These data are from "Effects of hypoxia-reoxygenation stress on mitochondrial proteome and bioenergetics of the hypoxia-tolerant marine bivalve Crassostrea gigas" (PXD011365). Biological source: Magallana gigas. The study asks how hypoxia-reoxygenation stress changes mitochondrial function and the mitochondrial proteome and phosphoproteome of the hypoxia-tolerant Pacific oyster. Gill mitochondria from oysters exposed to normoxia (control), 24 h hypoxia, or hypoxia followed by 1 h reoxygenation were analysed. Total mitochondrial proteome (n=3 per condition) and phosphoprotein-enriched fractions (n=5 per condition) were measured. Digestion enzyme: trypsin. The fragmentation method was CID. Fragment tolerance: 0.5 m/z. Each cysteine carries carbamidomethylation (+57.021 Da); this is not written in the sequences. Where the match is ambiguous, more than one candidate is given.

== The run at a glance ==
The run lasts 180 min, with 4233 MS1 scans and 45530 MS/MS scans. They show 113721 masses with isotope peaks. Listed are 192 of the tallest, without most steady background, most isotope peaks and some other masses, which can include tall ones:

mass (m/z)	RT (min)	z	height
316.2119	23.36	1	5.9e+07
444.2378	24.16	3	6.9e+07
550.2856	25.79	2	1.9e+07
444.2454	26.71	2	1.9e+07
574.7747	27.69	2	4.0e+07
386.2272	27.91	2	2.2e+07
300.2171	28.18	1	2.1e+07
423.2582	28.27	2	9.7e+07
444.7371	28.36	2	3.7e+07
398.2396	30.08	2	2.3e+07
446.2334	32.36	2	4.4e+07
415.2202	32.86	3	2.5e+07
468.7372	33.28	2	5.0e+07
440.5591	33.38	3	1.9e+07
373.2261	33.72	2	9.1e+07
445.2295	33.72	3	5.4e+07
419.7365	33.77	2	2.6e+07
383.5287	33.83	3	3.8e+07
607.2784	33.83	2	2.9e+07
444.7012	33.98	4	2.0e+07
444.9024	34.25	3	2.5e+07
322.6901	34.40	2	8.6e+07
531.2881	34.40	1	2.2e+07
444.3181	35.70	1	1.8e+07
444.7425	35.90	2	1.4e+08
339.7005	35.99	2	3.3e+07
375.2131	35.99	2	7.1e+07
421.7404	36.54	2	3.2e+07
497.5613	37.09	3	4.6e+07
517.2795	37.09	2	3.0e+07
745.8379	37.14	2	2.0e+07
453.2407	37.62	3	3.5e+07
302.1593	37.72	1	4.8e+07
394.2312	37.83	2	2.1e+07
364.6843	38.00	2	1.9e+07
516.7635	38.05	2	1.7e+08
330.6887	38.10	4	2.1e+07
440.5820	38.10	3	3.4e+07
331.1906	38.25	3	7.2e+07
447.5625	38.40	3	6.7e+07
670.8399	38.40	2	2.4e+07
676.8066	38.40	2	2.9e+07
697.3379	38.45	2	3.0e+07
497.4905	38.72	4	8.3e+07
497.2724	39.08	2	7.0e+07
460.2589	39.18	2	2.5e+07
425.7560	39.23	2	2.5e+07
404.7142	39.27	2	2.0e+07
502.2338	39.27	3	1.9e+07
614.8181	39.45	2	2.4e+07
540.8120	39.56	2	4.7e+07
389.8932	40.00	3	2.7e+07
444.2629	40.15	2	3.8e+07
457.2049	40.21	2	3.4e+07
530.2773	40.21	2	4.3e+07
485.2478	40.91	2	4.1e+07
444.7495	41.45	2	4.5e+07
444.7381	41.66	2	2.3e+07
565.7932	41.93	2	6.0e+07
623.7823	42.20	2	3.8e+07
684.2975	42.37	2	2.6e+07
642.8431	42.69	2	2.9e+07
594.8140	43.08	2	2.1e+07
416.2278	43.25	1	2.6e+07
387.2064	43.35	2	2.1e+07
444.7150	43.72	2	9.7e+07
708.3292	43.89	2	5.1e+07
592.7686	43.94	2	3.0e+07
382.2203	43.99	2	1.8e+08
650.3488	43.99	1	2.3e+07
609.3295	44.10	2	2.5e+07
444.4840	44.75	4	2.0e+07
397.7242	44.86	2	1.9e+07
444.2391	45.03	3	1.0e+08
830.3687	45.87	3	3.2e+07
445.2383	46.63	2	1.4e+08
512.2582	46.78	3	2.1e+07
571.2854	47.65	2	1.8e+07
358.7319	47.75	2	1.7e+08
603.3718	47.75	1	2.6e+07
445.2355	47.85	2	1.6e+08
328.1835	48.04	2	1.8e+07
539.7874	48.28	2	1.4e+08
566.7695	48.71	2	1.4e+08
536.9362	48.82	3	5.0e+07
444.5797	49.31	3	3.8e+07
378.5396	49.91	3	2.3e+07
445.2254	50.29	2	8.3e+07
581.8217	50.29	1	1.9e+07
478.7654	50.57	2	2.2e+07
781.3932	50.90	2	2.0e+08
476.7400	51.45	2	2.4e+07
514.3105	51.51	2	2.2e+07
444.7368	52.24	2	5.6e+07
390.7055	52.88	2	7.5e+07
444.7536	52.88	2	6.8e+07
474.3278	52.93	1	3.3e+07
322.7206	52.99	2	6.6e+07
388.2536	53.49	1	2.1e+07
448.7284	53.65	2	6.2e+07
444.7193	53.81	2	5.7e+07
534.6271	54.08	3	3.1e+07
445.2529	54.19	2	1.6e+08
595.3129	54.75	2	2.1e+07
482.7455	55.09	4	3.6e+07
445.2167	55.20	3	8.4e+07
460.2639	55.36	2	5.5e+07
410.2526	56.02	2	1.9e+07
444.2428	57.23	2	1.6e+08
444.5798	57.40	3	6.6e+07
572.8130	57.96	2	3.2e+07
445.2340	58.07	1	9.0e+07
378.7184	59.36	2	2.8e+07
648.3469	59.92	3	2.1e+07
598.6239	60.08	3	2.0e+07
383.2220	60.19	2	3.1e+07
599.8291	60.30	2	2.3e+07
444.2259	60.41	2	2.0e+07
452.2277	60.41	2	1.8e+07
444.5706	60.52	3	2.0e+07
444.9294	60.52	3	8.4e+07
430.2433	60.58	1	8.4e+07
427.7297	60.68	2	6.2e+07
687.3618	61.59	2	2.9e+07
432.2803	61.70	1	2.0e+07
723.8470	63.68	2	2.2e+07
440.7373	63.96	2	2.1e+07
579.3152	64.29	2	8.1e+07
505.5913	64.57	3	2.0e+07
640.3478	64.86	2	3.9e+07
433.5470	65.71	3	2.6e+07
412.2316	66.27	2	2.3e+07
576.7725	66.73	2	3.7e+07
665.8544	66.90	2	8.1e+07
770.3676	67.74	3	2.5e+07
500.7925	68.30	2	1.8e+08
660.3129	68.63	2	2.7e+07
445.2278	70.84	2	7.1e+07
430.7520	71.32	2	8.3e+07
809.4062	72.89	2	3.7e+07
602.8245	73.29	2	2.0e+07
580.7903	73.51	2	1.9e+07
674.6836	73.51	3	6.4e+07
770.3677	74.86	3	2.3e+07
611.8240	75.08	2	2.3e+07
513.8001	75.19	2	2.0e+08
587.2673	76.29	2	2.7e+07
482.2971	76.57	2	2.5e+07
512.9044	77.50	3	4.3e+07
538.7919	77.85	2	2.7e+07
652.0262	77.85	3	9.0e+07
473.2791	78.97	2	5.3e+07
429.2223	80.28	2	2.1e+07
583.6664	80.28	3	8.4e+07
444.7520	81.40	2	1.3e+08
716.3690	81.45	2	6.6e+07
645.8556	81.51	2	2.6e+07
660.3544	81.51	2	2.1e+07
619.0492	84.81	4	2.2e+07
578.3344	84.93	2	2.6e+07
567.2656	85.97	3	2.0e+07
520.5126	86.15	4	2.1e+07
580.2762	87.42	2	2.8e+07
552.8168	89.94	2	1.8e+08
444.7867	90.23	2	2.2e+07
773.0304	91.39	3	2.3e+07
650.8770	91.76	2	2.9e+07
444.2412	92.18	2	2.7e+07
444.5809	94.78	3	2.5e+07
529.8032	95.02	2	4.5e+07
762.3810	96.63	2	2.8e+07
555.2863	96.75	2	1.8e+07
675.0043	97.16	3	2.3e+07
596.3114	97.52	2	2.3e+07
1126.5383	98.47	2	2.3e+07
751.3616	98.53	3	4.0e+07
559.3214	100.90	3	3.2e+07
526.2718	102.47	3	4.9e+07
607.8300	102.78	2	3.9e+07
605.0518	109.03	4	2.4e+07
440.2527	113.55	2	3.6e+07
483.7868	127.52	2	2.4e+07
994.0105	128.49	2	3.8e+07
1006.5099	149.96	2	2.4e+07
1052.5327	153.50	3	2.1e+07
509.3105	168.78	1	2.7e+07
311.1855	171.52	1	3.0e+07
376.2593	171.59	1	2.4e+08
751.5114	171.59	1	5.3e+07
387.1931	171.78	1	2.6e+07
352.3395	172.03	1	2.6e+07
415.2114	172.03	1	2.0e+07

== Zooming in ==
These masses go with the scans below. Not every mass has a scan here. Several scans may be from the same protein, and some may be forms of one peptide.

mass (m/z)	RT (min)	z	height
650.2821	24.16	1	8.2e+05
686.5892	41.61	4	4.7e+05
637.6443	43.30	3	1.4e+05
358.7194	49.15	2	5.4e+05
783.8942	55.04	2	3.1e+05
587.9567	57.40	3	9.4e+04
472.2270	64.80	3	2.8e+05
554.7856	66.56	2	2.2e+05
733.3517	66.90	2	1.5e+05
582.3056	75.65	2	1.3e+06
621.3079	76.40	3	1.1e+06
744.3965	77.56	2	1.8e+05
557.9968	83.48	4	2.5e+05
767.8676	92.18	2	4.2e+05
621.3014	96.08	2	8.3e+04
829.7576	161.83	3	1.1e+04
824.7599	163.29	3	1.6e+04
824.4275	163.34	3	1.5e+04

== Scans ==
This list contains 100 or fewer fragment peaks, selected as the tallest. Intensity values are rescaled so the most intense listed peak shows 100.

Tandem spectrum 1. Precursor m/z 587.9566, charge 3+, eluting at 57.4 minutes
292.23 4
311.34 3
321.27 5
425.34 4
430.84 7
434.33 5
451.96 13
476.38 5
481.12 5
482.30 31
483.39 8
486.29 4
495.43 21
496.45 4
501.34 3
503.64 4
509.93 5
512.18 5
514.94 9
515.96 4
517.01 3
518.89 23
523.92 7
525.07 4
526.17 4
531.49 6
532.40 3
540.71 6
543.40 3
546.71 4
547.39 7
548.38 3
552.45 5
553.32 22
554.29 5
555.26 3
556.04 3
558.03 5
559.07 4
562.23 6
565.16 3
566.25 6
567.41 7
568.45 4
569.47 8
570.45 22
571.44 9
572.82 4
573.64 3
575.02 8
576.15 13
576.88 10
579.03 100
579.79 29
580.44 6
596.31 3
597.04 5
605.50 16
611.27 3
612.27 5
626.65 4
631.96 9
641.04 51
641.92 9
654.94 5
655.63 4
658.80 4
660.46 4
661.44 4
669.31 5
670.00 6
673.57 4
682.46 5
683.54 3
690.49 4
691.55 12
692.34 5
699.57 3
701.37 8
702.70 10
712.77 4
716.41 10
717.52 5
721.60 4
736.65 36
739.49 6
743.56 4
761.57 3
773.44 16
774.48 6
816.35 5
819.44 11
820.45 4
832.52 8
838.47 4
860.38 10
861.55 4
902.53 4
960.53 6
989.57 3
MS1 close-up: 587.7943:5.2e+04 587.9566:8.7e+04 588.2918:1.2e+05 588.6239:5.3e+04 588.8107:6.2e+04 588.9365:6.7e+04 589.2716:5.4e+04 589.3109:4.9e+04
Fragment ions: y3 (425.34), y4 (482.30), y5 (553.32), y6 (716.41), y7 (773.44), y8 (860.38), b6 (682.46), b7 (739.49), b8 (902.53), b8²⁺ (451.96), b9 (989.57), b9²⁺ (495.43), b11²⁺ (605.50), b12²⁺ (641.04), b10-H2O²⁺ (514.94), b12-H2O²⁺ (631.96), y4 M+1 (483.39), y5 M+1 (554.29), y6 M+1 (717.52), y7 M+1 (774.48), y8 M+1 (861.55)
Possible identities: {"RPVSEIGYSGYAGSYR": "99%"}
Source protein: Metabotropic glutamate receptor 2 (CGI_10007225, K1QQK5, Magallana gigas)

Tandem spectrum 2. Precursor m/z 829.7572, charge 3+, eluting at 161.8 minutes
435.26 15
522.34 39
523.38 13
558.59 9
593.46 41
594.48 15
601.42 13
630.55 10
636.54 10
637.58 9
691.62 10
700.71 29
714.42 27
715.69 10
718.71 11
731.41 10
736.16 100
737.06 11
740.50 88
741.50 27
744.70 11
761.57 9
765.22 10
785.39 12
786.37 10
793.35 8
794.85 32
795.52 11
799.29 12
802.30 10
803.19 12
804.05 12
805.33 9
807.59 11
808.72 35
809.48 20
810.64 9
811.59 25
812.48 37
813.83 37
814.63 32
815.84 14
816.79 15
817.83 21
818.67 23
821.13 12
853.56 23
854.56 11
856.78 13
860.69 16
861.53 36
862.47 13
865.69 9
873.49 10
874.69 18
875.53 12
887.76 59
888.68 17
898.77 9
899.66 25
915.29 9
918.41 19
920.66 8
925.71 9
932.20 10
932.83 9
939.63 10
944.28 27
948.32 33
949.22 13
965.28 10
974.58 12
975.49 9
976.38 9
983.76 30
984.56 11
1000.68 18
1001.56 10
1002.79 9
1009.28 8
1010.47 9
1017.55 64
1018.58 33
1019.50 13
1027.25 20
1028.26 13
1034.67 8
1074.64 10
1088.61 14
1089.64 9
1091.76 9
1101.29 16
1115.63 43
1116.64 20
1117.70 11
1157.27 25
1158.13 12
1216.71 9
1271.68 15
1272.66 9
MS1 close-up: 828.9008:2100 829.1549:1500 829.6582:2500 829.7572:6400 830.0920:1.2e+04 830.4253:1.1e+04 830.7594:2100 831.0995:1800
Fragment ions: y3 (435.26), y4 (522.34), y5 (593.46), y6 (740.50), y7 (853.56), y9 (1115.63), y11 (1271.68), y11²⁺ (636.54), y12²⁺ (700.71), y13²⁺ (736.16), y15²⁺ (813.83), y16²⁺ (887.76), y17²⁺ (944.28), b5 (601.42), b6 (714.42), b7 (861.53), b9 (1017.55), b10 (1088.61), b11 (1216.71), b14²⁺ (744.70), b16²⁺ (874.69), b17²⁺ (948.32), b18²⁺ (983.76), b19²⁺ (1027.25), b21²⁺ (1157.27), y8 or y18²⁺ (1000.68), y4 M+1 (523.38), y5 M+1 (594.48), y6 M+1 (741.50), y7 M+1 (854.56), b7 M+1 (862.47), b9 M+1 (1018.58), b10 M+1 (1089.64), y9 M+1 (1116.64), y11 M+1 (1272.66)
Possible identities: {"DKEDLLFGVAQGVDM[Oxidation]IFASFIR": "99%"}
Source protein: Pyruvate kinase (A0A8W8NSF6, Magallana gigas)

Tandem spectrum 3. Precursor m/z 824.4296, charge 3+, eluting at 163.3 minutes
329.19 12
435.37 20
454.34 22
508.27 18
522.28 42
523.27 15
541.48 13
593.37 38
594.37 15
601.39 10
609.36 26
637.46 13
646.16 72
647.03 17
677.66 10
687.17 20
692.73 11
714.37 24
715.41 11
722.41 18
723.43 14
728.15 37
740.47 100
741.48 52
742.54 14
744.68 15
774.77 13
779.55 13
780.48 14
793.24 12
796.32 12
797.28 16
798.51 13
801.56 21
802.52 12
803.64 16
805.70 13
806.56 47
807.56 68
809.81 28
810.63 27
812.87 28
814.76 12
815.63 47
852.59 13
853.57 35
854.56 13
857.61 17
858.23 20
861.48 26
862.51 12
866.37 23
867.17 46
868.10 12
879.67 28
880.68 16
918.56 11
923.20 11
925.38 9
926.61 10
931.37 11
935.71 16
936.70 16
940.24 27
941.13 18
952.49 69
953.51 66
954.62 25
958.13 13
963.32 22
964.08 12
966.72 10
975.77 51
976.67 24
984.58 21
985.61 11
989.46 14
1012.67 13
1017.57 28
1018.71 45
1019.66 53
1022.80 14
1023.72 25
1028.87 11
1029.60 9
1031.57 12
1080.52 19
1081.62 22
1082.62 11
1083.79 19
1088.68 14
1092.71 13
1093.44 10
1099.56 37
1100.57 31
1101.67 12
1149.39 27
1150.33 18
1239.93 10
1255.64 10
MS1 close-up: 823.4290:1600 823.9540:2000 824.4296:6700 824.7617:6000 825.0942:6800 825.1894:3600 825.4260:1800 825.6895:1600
Relative to scan 2, the neutral mass is about 15.98 Da lighter. The peaks in common include scan 2's b9, b10, b14²⁺, y3, y4, y5, y6 and y7. Shifted by that mass, divided by the ion's charge: that scan's b16²⁺ to 866.37, b17²⁺ to 940.24, b18²⁺ to 975.77, b21²⁺ to 1149.39, y9 to 1099.56.
Fragment ions: y3 (435.37), y4 (522.28), y5 (593.37), y6 (740.47), y7 (853.57), y8 (984.58), y9 (1099.56), y11 (1255.64), y13²⁺ (728.15), y16²⁺ (879.67), b5 (601.39), b6 (714.37), b7 (861.48), b8 (918.56), b9 (1017.57), b10 (1088.68), b12²⁺ (637.46), b13²⁺ (687.17), b14²⁺ (744.68), b16²⁺ (866.37), b17²⁺ (940.24), b18²⁺ (975.77), b20²⁺ (1092.71), b21²⁺ (1149.39), y6-H2O (722.41), y9-H2O (1081.62), y4 M+1 (523.27), y5 M+1 (594.37), b6 M+1 (715.41), y6 M+1 (741.48), y7 M+1 (854.56), b7 M+1 (862.51), y8 M+1 (985.61), y9-H2O M+1 (1082.62), y9 M+1 (1100.57)
Possible identities: {"DKEDLLFGVAQGVDMIFASFIR": "99%"}
Source protein: Pyruvate kinase (A0A8W8NSF6, Magallana gigas)

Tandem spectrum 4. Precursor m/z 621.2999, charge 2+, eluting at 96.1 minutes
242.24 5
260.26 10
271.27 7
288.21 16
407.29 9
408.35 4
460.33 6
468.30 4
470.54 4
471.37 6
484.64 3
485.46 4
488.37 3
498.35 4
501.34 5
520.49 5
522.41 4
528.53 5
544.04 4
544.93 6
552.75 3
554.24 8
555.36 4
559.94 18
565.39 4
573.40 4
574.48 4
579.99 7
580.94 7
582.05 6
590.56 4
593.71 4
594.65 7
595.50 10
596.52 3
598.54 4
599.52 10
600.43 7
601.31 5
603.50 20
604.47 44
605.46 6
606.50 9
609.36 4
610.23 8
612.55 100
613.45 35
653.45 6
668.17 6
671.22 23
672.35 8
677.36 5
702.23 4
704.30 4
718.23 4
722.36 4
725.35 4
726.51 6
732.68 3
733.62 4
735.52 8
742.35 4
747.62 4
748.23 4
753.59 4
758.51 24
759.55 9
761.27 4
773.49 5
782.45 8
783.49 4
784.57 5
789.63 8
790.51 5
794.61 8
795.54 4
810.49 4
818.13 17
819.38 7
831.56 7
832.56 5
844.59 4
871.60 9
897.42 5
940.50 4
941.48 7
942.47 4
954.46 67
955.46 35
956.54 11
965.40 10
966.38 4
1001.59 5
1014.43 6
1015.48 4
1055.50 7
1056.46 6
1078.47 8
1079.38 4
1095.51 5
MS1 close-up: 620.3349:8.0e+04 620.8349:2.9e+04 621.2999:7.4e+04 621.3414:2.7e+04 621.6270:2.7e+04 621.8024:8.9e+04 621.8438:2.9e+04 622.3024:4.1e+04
Fragment ions: y2 (260.26), y3 (407.29), y4 (554.24), y6 (782.45), y7 (897.42), y8 (954.46), y9 (1055.50), b2 (288.21), b9 (1095.51), y2-H2O (242.24), b6-NH3 (671.22), b8-NH3 (965.40), b9-NH3 (1078.47), precursor-H2O²⁺ (612.55), y3 M+1 (408.35), y4 M+1 (555.36), b6-NH3 M+1 (672.35), y6 M+1 (783.49), y8 M+1 (955.46), b8-NH3 M+1 (966.38), b9-NH3 M+1 (1079.38)
Possible identities: {"WTGDNNFFIK": "99%"}
Source protein: Oxidation resistance protein 1 (A0A8W8NI13, Magallana gigas)

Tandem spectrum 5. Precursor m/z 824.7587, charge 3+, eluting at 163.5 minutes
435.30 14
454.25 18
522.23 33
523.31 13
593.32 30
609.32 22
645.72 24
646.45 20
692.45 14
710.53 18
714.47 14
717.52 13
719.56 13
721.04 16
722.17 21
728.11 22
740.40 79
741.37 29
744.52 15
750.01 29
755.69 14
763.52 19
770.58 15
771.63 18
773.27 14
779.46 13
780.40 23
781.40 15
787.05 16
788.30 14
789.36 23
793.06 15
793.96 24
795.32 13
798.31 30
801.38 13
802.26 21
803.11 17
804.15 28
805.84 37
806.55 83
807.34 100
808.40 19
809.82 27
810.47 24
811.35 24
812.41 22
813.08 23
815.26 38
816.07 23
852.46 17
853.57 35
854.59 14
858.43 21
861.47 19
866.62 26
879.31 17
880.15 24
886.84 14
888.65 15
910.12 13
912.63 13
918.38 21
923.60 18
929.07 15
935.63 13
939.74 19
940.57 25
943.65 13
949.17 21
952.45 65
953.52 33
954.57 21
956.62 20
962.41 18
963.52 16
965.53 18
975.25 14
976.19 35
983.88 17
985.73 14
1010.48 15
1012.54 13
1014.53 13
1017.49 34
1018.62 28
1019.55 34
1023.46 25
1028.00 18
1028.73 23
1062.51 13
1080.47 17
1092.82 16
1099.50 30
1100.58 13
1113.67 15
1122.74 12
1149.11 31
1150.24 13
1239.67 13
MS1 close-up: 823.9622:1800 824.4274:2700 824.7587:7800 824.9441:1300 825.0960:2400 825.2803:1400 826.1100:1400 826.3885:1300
Fragment ions: y3 (435.30), y4 (522.23), y5 (593.32), y6 (740.40), y7 (853.57), y9 (1099.50), y12²⁺ (692.45), y13²⁺ (728.11), y15²⁺ (805.84), b7 (861.47), b8 (918.38), b9 (1017.49), b14²⁺ (744.52), b15²⁺ (809.82), b16²⁺ (866.62), b21²⁺ (1149.11), y4 M+1 (523.31), y6 M+1 (741.37), y7 M+1 (854.59), b9 M+1 (1018.62), y9 M+1 (1100.58)
Possible identities: {"DKEDLLFGVAQGVDMIFASFIR with an M+1 precursor": "90%"}
Source protein: Pyruvate kinase (A0A8W8NSF6, Magallana gigas)

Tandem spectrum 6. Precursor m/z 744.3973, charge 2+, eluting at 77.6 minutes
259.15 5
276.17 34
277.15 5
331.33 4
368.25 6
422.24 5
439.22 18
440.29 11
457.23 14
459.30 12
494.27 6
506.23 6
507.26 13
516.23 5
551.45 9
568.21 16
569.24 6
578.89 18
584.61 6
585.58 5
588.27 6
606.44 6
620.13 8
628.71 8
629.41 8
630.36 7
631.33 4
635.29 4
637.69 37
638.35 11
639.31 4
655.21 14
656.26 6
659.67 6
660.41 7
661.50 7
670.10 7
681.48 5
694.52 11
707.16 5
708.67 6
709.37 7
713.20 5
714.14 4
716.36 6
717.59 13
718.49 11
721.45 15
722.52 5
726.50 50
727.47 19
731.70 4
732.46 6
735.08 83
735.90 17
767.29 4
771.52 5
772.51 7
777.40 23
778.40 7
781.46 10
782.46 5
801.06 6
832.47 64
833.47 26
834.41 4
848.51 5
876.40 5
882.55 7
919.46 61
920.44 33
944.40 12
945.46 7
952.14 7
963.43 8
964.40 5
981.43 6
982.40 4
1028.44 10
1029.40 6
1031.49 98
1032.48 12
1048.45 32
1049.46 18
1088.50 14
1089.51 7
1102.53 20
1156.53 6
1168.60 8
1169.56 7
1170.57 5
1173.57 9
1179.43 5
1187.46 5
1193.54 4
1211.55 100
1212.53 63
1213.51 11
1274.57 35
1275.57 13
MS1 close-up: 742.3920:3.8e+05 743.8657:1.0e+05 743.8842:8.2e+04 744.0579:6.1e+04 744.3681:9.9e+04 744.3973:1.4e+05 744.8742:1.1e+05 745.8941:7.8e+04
Fragment ions: y4 (507.26), y6 (721.45), y9 (1031.49), y9²⁺ (516.23), y10 (1102.53), y11 (1173.57), y12 (1274.57), y12²⁺ (637.69), b5 (457.23), b8 (767.29), b10 (981.43), y11-NH3 (1156.53), b5-H2O (439.22), b10-H2O (963.43), precursor-H2O²⁺ (735.08), y6 M+1 (722.52), b10 M+1 (982.40), y9 M+1 (1032.48), y12 M+1 (1275.57)
Possible identities: {"NVTAAPNVTIGQFR": "60%", "another sequence or form": "40%"}
Source protein: Transmembrane and ubiquitin-like domain-containing protein 1 (CGI_10008696, K1P6V6, Magallana gigas), if the peptide is right

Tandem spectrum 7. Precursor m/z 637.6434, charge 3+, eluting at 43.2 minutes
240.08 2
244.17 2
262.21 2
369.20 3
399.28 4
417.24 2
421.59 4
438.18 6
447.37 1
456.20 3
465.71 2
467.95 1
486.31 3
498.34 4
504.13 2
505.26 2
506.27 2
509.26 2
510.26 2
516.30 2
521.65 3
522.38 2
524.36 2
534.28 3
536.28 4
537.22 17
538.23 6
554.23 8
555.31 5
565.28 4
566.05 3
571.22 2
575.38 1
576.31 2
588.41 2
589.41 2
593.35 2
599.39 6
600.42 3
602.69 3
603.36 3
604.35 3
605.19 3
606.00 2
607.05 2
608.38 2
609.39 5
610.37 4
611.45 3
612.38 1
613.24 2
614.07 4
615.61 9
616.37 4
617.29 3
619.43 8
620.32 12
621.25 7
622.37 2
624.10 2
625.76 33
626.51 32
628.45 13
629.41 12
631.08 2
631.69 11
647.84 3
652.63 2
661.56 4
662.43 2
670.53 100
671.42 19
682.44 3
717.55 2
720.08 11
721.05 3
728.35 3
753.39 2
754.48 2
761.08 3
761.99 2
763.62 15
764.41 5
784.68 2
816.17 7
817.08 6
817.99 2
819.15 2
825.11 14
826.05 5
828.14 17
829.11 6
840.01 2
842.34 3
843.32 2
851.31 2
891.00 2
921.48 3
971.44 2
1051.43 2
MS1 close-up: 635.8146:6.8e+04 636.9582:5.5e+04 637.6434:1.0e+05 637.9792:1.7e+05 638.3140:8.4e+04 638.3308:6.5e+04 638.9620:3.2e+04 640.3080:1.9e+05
Fragment ions: y3 (399.28), y4 (498.34), y5 (599.39), y6 (728.35), y7 (842.34), y10²⁺ (565.28), y12²⁺ (670.53), y13²⁺ (720.08), y14²⁺ (763.62), y15²⁺ (828.14), precursor-H2O³⁺ (631.69), y5 M+1 (600.42), y7 M+1 (843.32)
Possible identities: {"QQESVPLSAENETVHSR": "99%"}
Source protein: Transmembrane and ubiquitin-like domain-containing protein 1 (CGI_10008696, K1P6V6, Magallana gigas)

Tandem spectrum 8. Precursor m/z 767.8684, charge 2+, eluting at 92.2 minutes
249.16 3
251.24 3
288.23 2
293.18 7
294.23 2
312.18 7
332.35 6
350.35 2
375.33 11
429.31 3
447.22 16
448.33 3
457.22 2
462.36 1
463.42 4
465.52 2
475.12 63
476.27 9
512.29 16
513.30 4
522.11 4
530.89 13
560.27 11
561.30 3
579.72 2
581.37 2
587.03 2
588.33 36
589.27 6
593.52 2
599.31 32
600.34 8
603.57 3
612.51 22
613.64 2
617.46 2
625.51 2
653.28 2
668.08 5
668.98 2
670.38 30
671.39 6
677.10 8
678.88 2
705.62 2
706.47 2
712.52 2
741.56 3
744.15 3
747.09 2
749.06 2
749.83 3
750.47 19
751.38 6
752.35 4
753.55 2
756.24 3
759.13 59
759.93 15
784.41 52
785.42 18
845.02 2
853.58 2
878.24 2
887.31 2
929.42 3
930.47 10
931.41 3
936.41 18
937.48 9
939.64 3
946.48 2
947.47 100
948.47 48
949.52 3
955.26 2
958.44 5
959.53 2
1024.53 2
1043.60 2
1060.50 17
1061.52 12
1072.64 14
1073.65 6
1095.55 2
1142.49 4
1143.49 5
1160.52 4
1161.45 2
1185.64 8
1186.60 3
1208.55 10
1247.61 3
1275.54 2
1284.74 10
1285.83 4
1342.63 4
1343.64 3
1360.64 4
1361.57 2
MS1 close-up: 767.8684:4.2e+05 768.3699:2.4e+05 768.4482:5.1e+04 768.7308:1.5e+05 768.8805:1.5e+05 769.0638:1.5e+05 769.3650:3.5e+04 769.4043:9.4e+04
Fragment ions: y2 (288.23), y3 (375.33), y4 (512.29), y5 (599.31), y6 (670.38), y7 (784.41), y8 (947.47), y9 (1060.50), y9²⁺ (530.89), y10²⁺ (612.51), b3 (312.18), b4 (475.12), b5 (588.33), b6 (751.38), b8 (936.41), b10 (1160.52), b11 (1247.61), b12 (1360.64), y8-H2O (929.42), y8-NH3 (930.47), y9-NH3 (1043.60), b10-H2O (1142.49), b10-NH3 (1143.49), b12-H2O (1342.63), a4 (447.22), a5 (560.27), precursor-H2O²⁺ (759.13), b4 M+1 (476.27), y4 M+1 (513.30), b5 M+1 (589.27), y5 M+1 (600.34), y6 M+1 (671.39), y7 M+1 (785.42), y8-NH3 M+1 (931.41), b8 M+1 (937.48), y8 M+1 (948.47), y9 M+1 (1061.52), b10 M+1 (1161.45), b12 M+1 (1361.57)
Possible identities: {"[Gln->pyro-Glu]-QAEYIYNASHSIR": "99%"}
Source protein: XK-related protein (CGI_10026220, K1QE53, Magallana gigas)

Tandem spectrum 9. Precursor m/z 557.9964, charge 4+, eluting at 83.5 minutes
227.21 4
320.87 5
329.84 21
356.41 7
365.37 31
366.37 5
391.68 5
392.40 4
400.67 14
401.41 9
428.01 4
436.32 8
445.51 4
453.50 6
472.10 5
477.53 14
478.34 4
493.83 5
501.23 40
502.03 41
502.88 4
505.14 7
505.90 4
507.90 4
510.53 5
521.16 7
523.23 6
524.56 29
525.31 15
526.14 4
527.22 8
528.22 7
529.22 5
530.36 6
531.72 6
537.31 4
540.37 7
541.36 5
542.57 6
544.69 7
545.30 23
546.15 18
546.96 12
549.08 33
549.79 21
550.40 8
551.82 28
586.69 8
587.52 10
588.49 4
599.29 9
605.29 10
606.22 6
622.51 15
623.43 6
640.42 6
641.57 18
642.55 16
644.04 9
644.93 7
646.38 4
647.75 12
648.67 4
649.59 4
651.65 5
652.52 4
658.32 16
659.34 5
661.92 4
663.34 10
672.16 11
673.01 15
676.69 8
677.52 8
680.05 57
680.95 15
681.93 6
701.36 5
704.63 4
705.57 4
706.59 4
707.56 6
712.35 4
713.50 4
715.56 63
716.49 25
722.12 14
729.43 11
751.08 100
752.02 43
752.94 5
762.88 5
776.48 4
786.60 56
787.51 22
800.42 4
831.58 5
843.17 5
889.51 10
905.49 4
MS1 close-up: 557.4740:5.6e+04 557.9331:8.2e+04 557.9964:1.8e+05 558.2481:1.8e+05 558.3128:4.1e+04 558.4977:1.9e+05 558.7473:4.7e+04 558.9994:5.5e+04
Fragment ions: y10²⁺ (622.51), y11²⁺ (680.05), y12²⁺ (715.56), y13²⁺ (751.08), y13³⁺ (501.23), y14²⁺ (786.60), y16³⁺ (605.29), y17³⁺ (647.75), b4 (545.30), b5 (658.32), b6 (729.43), b6²⁺ (365.37), b4-H2O (527.22), y12³⁺ or y7²⁺ (477.53), b5 M+1 (659.34)
Possible identities: {"QCQQLAAADAMSHLEHMCK": "99%"}
Source protein: Pyruvate kinase (A0A8W8NSF6, Magallana gigas)

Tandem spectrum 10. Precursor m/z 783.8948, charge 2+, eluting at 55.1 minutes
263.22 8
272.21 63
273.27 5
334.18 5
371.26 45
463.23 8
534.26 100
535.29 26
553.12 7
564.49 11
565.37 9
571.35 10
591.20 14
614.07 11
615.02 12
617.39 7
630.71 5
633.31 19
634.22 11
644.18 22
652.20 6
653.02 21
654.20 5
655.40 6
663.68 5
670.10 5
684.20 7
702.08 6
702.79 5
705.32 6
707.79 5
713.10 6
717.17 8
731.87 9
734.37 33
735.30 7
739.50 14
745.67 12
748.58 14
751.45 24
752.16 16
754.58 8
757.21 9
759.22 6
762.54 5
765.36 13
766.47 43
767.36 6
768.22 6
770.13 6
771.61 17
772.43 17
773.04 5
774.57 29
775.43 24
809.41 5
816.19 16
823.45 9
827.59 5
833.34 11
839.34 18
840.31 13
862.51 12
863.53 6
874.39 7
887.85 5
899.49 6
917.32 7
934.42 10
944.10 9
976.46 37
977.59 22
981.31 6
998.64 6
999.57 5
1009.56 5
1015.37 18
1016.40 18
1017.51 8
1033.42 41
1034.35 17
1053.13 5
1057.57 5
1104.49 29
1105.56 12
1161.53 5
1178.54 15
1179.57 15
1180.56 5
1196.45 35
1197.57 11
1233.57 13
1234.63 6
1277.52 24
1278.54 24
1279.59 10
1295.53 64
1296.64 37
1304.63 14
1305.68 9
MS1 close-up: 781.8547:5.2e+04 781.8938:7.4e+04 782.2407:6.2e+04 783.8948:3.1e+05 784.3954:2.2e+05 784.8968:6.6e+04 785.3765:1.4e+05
Fragment ions: y2 (272.21), y3 (371.26), y4 (534.26), y5 (633.31), y6 (734.37), y7 (862.51), y8 (976.46), y9 (1104.49), y10 (1233.57), y10²⁺ (617.39), y11 (1304.63), y11²⁺ (653.02), b2 (263.22), b3 (334.18), b4 (463.23), b5 (591.20), b6 (705.32), b7 (833.34), b8 (934.42), b9 (1033.42), b10 (1196.45), b11 (1295.53), b8-NH3 (917.32), b9-H2O (1015.37), b10-H2O (1178.54), b11-H2O (1277.52), b11-NH3 (1278.54), y4 M+1 (535.29), y6 M+1 (735.30), y7 M+1 (863.53), y8 M+1 (977.59), b9 M+1 (1034.35), y9 M+1 (1105.56), b10 M+1 (1197.57), y10 M+1 (1234.63), b11-NH3 M+1 (1279.59), b11 M+1 (1296.64), y11 M+1 (1305.68)
Possible identities: {"YVAEQNQTVYVPR": "90%"}
Source protein: Ras modification protein ERF4 (A0A8W8IPS2, Magallana gigas)

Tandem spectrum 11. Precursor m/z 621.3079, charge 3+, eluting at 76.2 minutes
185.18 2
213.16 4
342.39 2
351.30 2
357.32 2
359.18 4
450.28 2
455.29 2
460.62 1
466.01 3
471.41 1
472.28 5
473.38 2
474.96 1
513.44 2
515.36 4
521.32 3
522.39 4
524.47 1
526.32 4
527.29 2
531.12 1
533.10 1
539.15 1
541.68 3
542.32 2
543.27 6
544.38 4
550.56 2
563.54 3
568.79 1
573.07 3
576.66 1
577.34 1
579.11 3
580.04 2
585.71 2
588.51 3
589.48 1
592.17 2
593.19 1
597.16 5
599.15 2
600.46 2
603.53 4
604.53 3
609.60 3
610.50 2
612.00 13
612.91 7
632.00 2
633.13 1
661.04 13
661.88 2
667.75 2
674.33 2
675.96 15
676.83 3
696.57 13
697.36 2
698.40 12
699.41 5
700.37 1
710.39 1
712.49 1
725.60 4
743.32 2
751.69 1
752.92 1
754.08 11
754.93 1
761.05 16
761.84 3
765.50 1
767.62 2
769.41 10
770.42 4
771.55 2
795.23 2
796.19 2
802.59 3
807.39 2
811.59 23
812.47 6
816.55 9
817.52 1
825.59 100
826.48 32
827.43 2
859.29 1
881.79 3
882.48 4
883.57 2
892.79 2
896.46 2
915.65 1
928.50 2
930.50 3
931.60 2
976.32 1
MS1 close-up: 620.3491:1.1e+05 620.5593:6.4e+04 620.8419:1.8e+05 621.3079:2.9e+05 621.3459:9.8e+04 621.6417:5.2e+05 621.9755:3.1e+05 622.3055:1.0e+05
Fragment ions: no ion series assigned
Possible identities: not identified

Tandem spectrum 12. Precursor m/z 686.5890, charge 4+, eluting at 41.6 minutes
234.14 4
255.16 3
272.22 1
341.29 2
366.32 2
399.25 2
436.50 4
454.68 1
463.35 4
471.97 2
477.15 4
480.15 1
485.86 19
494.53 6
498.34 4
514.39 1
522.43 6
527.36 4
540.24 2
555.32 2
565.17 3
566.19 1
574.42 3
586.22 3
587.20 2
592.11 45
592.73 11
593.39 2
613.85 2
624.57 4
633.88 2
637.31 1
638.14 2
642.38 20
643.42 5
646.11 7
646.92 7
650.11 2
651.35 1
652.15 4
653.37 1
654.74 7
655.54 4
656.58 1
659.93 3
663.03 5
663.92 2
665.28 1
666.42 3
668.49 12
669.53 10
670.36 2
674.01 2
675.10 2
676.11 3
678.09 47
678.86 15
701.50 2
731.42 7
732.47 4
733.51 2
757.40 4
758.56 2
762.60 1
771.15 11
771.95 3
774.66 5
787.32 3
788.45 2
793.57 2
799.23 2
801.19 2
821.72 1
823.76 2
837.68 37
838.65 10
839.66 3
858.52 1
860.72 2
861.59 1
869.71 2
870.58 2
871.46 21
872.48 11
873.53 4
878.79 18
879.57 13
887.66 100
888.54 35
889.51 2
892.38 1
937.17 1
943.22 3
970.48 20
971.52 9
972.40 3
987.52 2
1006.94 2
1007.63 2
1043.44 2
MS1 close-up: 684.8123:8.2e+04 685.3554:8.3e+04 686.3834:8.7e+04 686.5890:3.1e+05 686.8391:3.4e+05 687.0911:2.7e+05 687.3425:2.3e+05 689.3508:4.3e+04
Fragment ions: y2 (234.14), y7 (731.42), y9 (987.52), y16²⁺ (887.66), y16³⁺ (592.11), b3 (341.29), b5 (527.36), b6 (642.38), b8 (871.46), b9 (970.48), b9²⁺ (485.86), b23³⁺ (837.68), b16²⁺ or y16-H2O²⁺ (878.79), b6 M+1 (643.42), y7 M+1 (732.47), b8 M+1 (872.48), b9 M+1 (971.52)
Possible identities: {"RAISVDDNVPETESKDQKPVADDSK": "99%"}
Source protein: XK-related protein (CGI_10026220, K1QE53, Magallana gigas)

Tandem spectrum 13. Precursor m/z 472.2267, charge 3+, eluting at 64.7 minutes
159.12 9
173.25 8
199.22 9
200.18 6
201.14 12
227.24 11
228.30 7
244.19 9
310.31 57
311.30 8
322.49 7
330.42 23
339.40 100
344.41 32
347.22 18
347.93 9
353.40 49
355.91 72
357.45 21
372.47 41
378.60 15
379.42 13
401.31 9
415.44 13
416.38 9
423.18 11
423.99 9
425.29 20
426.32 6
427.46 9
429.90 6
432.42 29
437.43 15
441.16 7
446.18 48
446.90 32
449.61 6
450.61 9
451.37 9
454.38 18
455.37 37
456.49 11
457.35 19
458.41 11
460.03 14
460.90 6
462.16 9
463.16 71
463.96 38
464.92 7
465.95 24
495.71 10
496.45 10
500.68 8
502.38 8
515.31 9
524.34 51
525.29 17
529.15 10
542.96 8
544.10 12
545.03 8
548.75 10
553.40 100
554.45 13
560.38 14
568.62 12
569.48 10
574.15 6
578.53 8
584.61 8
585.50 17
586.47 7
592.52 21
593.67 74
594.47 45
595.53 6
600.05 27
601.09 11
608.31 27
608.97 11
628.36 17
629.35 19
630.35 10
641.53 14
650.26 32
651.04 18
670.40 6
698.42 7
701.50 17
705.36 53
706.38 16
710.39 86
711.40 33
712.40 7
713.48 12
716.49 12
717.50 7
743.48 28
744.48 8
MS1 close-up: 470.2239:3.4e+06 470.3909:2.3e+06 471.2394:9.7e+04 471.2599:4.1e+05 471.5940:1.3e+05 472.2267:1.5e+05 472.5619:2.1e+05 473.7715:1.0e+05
Fragment ions: y2 (310.31), y3 (425.29), y4 (524.34), y5 (710.39), y5²⁺ (355.91), y7²⁺ (463.16), y9²⁺ (584.61), b6 (705.36), b6²⁺ (353.40), b7²⁺ (446.18), b9²⁺ (553.40), immonium W (159.12), y3 M+1 (426.32), y4 M+1 (525.29), b6 M+1 (706.38), y5 M+1 (711.40)
Possible identities: {"CSKDTLWVDYK": "98%"}
Source protein: Pyruvate kinase (A0A8W8NSF6, Magallana gigas)

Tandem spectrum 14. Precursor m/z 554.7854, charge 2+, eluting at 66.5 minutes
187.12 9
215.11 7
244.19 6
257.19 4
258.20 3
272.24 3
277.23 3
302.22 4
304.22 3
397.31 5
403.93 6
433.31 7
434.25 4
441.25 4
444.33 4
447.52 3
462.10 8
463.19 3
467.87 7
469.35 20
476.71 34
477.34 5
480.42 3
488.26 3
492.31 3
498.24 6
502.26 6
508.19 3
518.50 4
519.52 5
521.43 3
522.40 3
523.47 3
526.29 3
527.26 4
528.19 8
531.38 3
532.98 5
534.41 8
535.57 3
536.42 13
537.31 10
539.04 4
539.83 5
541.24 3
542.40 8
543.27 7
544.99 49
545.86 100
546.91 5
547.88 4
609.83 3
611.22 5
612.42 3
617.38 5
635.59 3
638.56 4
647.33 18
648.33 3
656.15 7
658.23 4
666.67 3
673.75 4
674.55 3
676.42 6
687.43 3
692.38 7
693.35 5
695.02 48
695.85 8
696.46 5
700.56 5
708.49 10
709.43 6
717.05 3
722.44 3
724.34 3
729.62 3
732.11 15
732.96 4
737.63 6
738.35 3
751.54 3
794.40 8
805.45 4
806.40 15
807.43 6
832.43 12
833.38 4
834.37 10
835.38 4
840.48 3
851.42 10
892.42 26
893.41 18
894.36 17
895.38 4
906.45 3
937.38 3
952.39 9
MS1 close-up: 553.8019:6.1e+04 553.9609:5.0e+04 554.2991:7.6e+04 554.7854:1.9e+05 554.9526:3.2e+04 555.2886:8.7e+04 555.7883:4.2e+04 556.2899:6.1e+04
Fragment ions: y2 (304.22), y5 (647.33), y6 (794.40), y7 (851.42), y8 (952.39), y8²⁺ (476.71), b5 (462.10), b7 (676.42), b8 (805.45), y4-H2O (528.19), y7-NH3 (834.37), precursor-H2O²⁺ (545.86), b5 M+1 (463.19), y7-NH3 M+1 (835.38)
Possible identities: {"GVTGFTIEER": "99%"}
Source protein: Uncharacterized protein (CGI_10027361, K1PZH2, Magallana gigas)

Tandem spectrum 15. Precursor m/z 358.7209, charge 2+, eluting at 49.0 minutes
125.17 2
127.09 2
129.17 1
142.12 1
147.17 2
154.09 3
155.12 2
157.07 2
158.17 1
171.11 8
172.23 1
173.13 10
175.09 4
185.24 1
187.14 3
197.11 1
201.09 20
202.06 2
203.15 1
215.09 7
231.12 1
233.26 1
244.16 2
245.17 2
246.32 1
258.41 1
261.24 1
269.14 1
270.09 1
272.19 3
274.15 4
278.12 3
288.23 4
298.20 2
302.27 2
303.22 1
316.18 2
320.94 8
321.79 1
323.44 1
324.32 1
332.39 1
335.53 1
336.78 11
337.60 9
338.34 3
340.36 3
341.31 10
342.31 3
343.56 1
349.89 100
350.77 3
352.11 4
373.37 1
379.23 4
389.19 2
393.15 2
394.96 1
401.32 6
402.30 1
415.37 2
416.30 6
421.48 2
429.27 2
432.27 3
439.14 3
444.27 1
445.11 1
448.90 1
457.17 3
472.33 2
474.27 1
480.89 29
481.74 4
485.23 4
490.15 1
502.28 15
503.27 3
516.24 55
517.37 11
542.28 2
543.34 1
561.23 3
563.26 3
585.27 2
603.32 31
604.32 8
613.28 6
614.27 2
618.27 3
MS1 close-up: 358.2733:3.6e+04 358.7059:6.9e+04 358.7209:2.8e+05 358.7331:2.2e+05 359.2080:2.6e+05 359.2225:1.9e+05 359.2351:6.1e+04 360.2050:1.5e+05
Fragment ions: no ion series assigned
Possible identities: no reliable match

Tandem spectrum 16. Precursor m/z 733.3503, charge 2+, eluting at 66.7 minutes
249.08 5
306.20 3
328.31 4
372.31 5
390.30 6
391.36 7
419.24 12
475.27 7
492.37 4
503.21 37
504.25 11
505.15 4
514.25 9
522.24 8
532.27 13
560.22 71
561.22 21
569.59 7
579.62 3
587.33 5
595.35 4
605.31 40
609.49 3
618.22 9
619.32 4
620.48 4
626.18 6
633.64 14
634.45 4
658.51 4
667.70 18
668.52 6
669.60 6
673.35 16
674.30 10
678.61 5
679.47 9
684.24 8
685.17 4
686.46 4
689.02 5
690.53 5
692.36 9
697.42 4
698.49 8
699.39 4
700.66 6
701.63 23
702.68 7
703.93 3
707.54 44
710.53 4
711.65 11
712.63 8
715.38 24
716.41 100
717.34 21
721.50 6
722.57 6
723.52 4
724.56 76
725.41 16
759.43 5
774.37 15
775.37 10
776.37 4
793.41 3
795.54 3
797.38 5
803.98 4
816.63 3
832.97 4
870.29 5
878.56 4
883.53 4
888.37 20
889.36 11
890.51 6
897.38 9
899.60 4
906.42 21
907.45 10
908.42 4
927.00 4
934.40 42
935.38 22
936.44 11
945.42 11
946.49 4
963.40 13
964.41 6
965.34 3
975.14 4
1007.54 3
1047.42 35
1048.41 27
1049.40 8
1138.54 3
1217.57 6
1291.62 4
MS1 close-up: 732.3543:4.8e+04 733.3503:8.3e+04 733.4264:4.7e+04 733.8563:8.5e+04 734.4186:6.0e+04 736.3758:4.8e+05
Fragment ions: y4 (503.21), y5 (560.22), y6 (673.35), y7 (774.37), y8 (934.40), y9 (1047.42), y11 (1217.57), b2 (249.08), b3 (306.20), b4 (419.24), b5 (532.27), b6 (692.36), b7 (793.41), b8 (906.42), b9 (963.40), b12 (1291.62), b5-H2O (514.25), b8-H2O (888.37), b9-H2O (945.42), precursor-H2O²⁺ (724.56), y5 M+1 (561.22), b8-H2O M+1 (889.36), b8 M+1 (907.45), y8 M+1 (935.38), b9-H2O M+1 (946.49), b9 M+1 (964.41), y9 M+1 (1048.41)
Possible identities: {"M[Oxidation]TGIICTIGPACR": "99%"}
Source protein: Pyruvate kinase (A0A8W8NSF6, Magallana gigas)

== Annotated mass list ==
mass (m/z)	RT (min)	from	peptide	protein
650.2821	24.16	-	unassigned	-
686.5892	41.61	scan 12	RAISVDDNVPETESKDQKPVADDSK	XK-related protein (K1QE53)
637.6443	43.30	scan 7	QQESVPLSAENETVHSR	Transmembrane and ubiquitin-like domain-containing protein 1 (K1P6V6)
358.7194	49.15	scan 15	unassigned	-
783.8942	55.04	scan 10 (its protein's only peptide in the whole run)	YVAEQNQTVYVPR	Ras modification protein ERF4 (A0A8W8IPS2) (rests on one peptide)
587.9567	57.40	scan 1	RPVSEIGYSGYAGSYR	Metabotropic glutamate receptor 2 (K1QQK5)
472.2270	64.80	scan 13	CSKDTLWVDYK	Pyruvate kinase (A0A8W8NSF6)
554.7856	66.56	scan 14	GVTGFTIEER	Uncharacterized protein (K1PZH2)
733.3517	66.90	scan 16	M[Oxidation]TGIICTIGPACR	Pyruvate kinase (A0A8W8NSF6)
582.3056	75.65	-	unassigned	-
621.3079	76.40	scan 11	unassigned	-
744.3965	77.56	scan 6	NVTAAPNVTIGQFR (uncertain)	Transmembrane and ubiquitin-like domain-containing protein 1 (K1P6V6), if the peptide is right
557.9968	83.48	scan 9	QCQQLAAADAMSHLEHMCK	Pyruvate kinase (A0A8W8NSF6)
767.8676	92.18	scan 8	[Gln->pyro-Glu]-QAEYIYNASHSIR	XK-related protein (K1QE53)
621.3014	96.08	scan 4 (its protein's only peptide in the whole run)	WTGDNNFFIK	Oxidation resistance protein 1 (A0A8W8NI13) (rests on one peptide)
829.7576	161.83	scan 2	DKEDLLFGVAQGVDM[Oxidation]IFASFIR	Pyruvate kinase (A0A8W8NSF6)
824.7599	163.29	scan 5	DKEDLLFGVAQGVDMIFASFIR with an M+1 precursor	Pyruvate kinase (A0A8W8NSF6)
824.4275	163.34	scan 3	DKEDLLFGVAQGVDMIFASFIR	Pyruvate kinase (A0A8W8NSF6)

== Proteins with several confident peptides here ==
- Scans 2, 3, 5, 9, 13 and 16: 4 peptides of Pyruvate kinase (A0A8W8NSF6, Magallana gigas). These scans cover residues 169-187, 199-211, 303-313 and 376-397 of its 732 residues.
- Scans 8 and 12: 2 peptides of XK-related protein (CGI_10026220, K1QE53, Magallana gigas). These scans cover residues 57-81 and 259-271 of its 590 residues.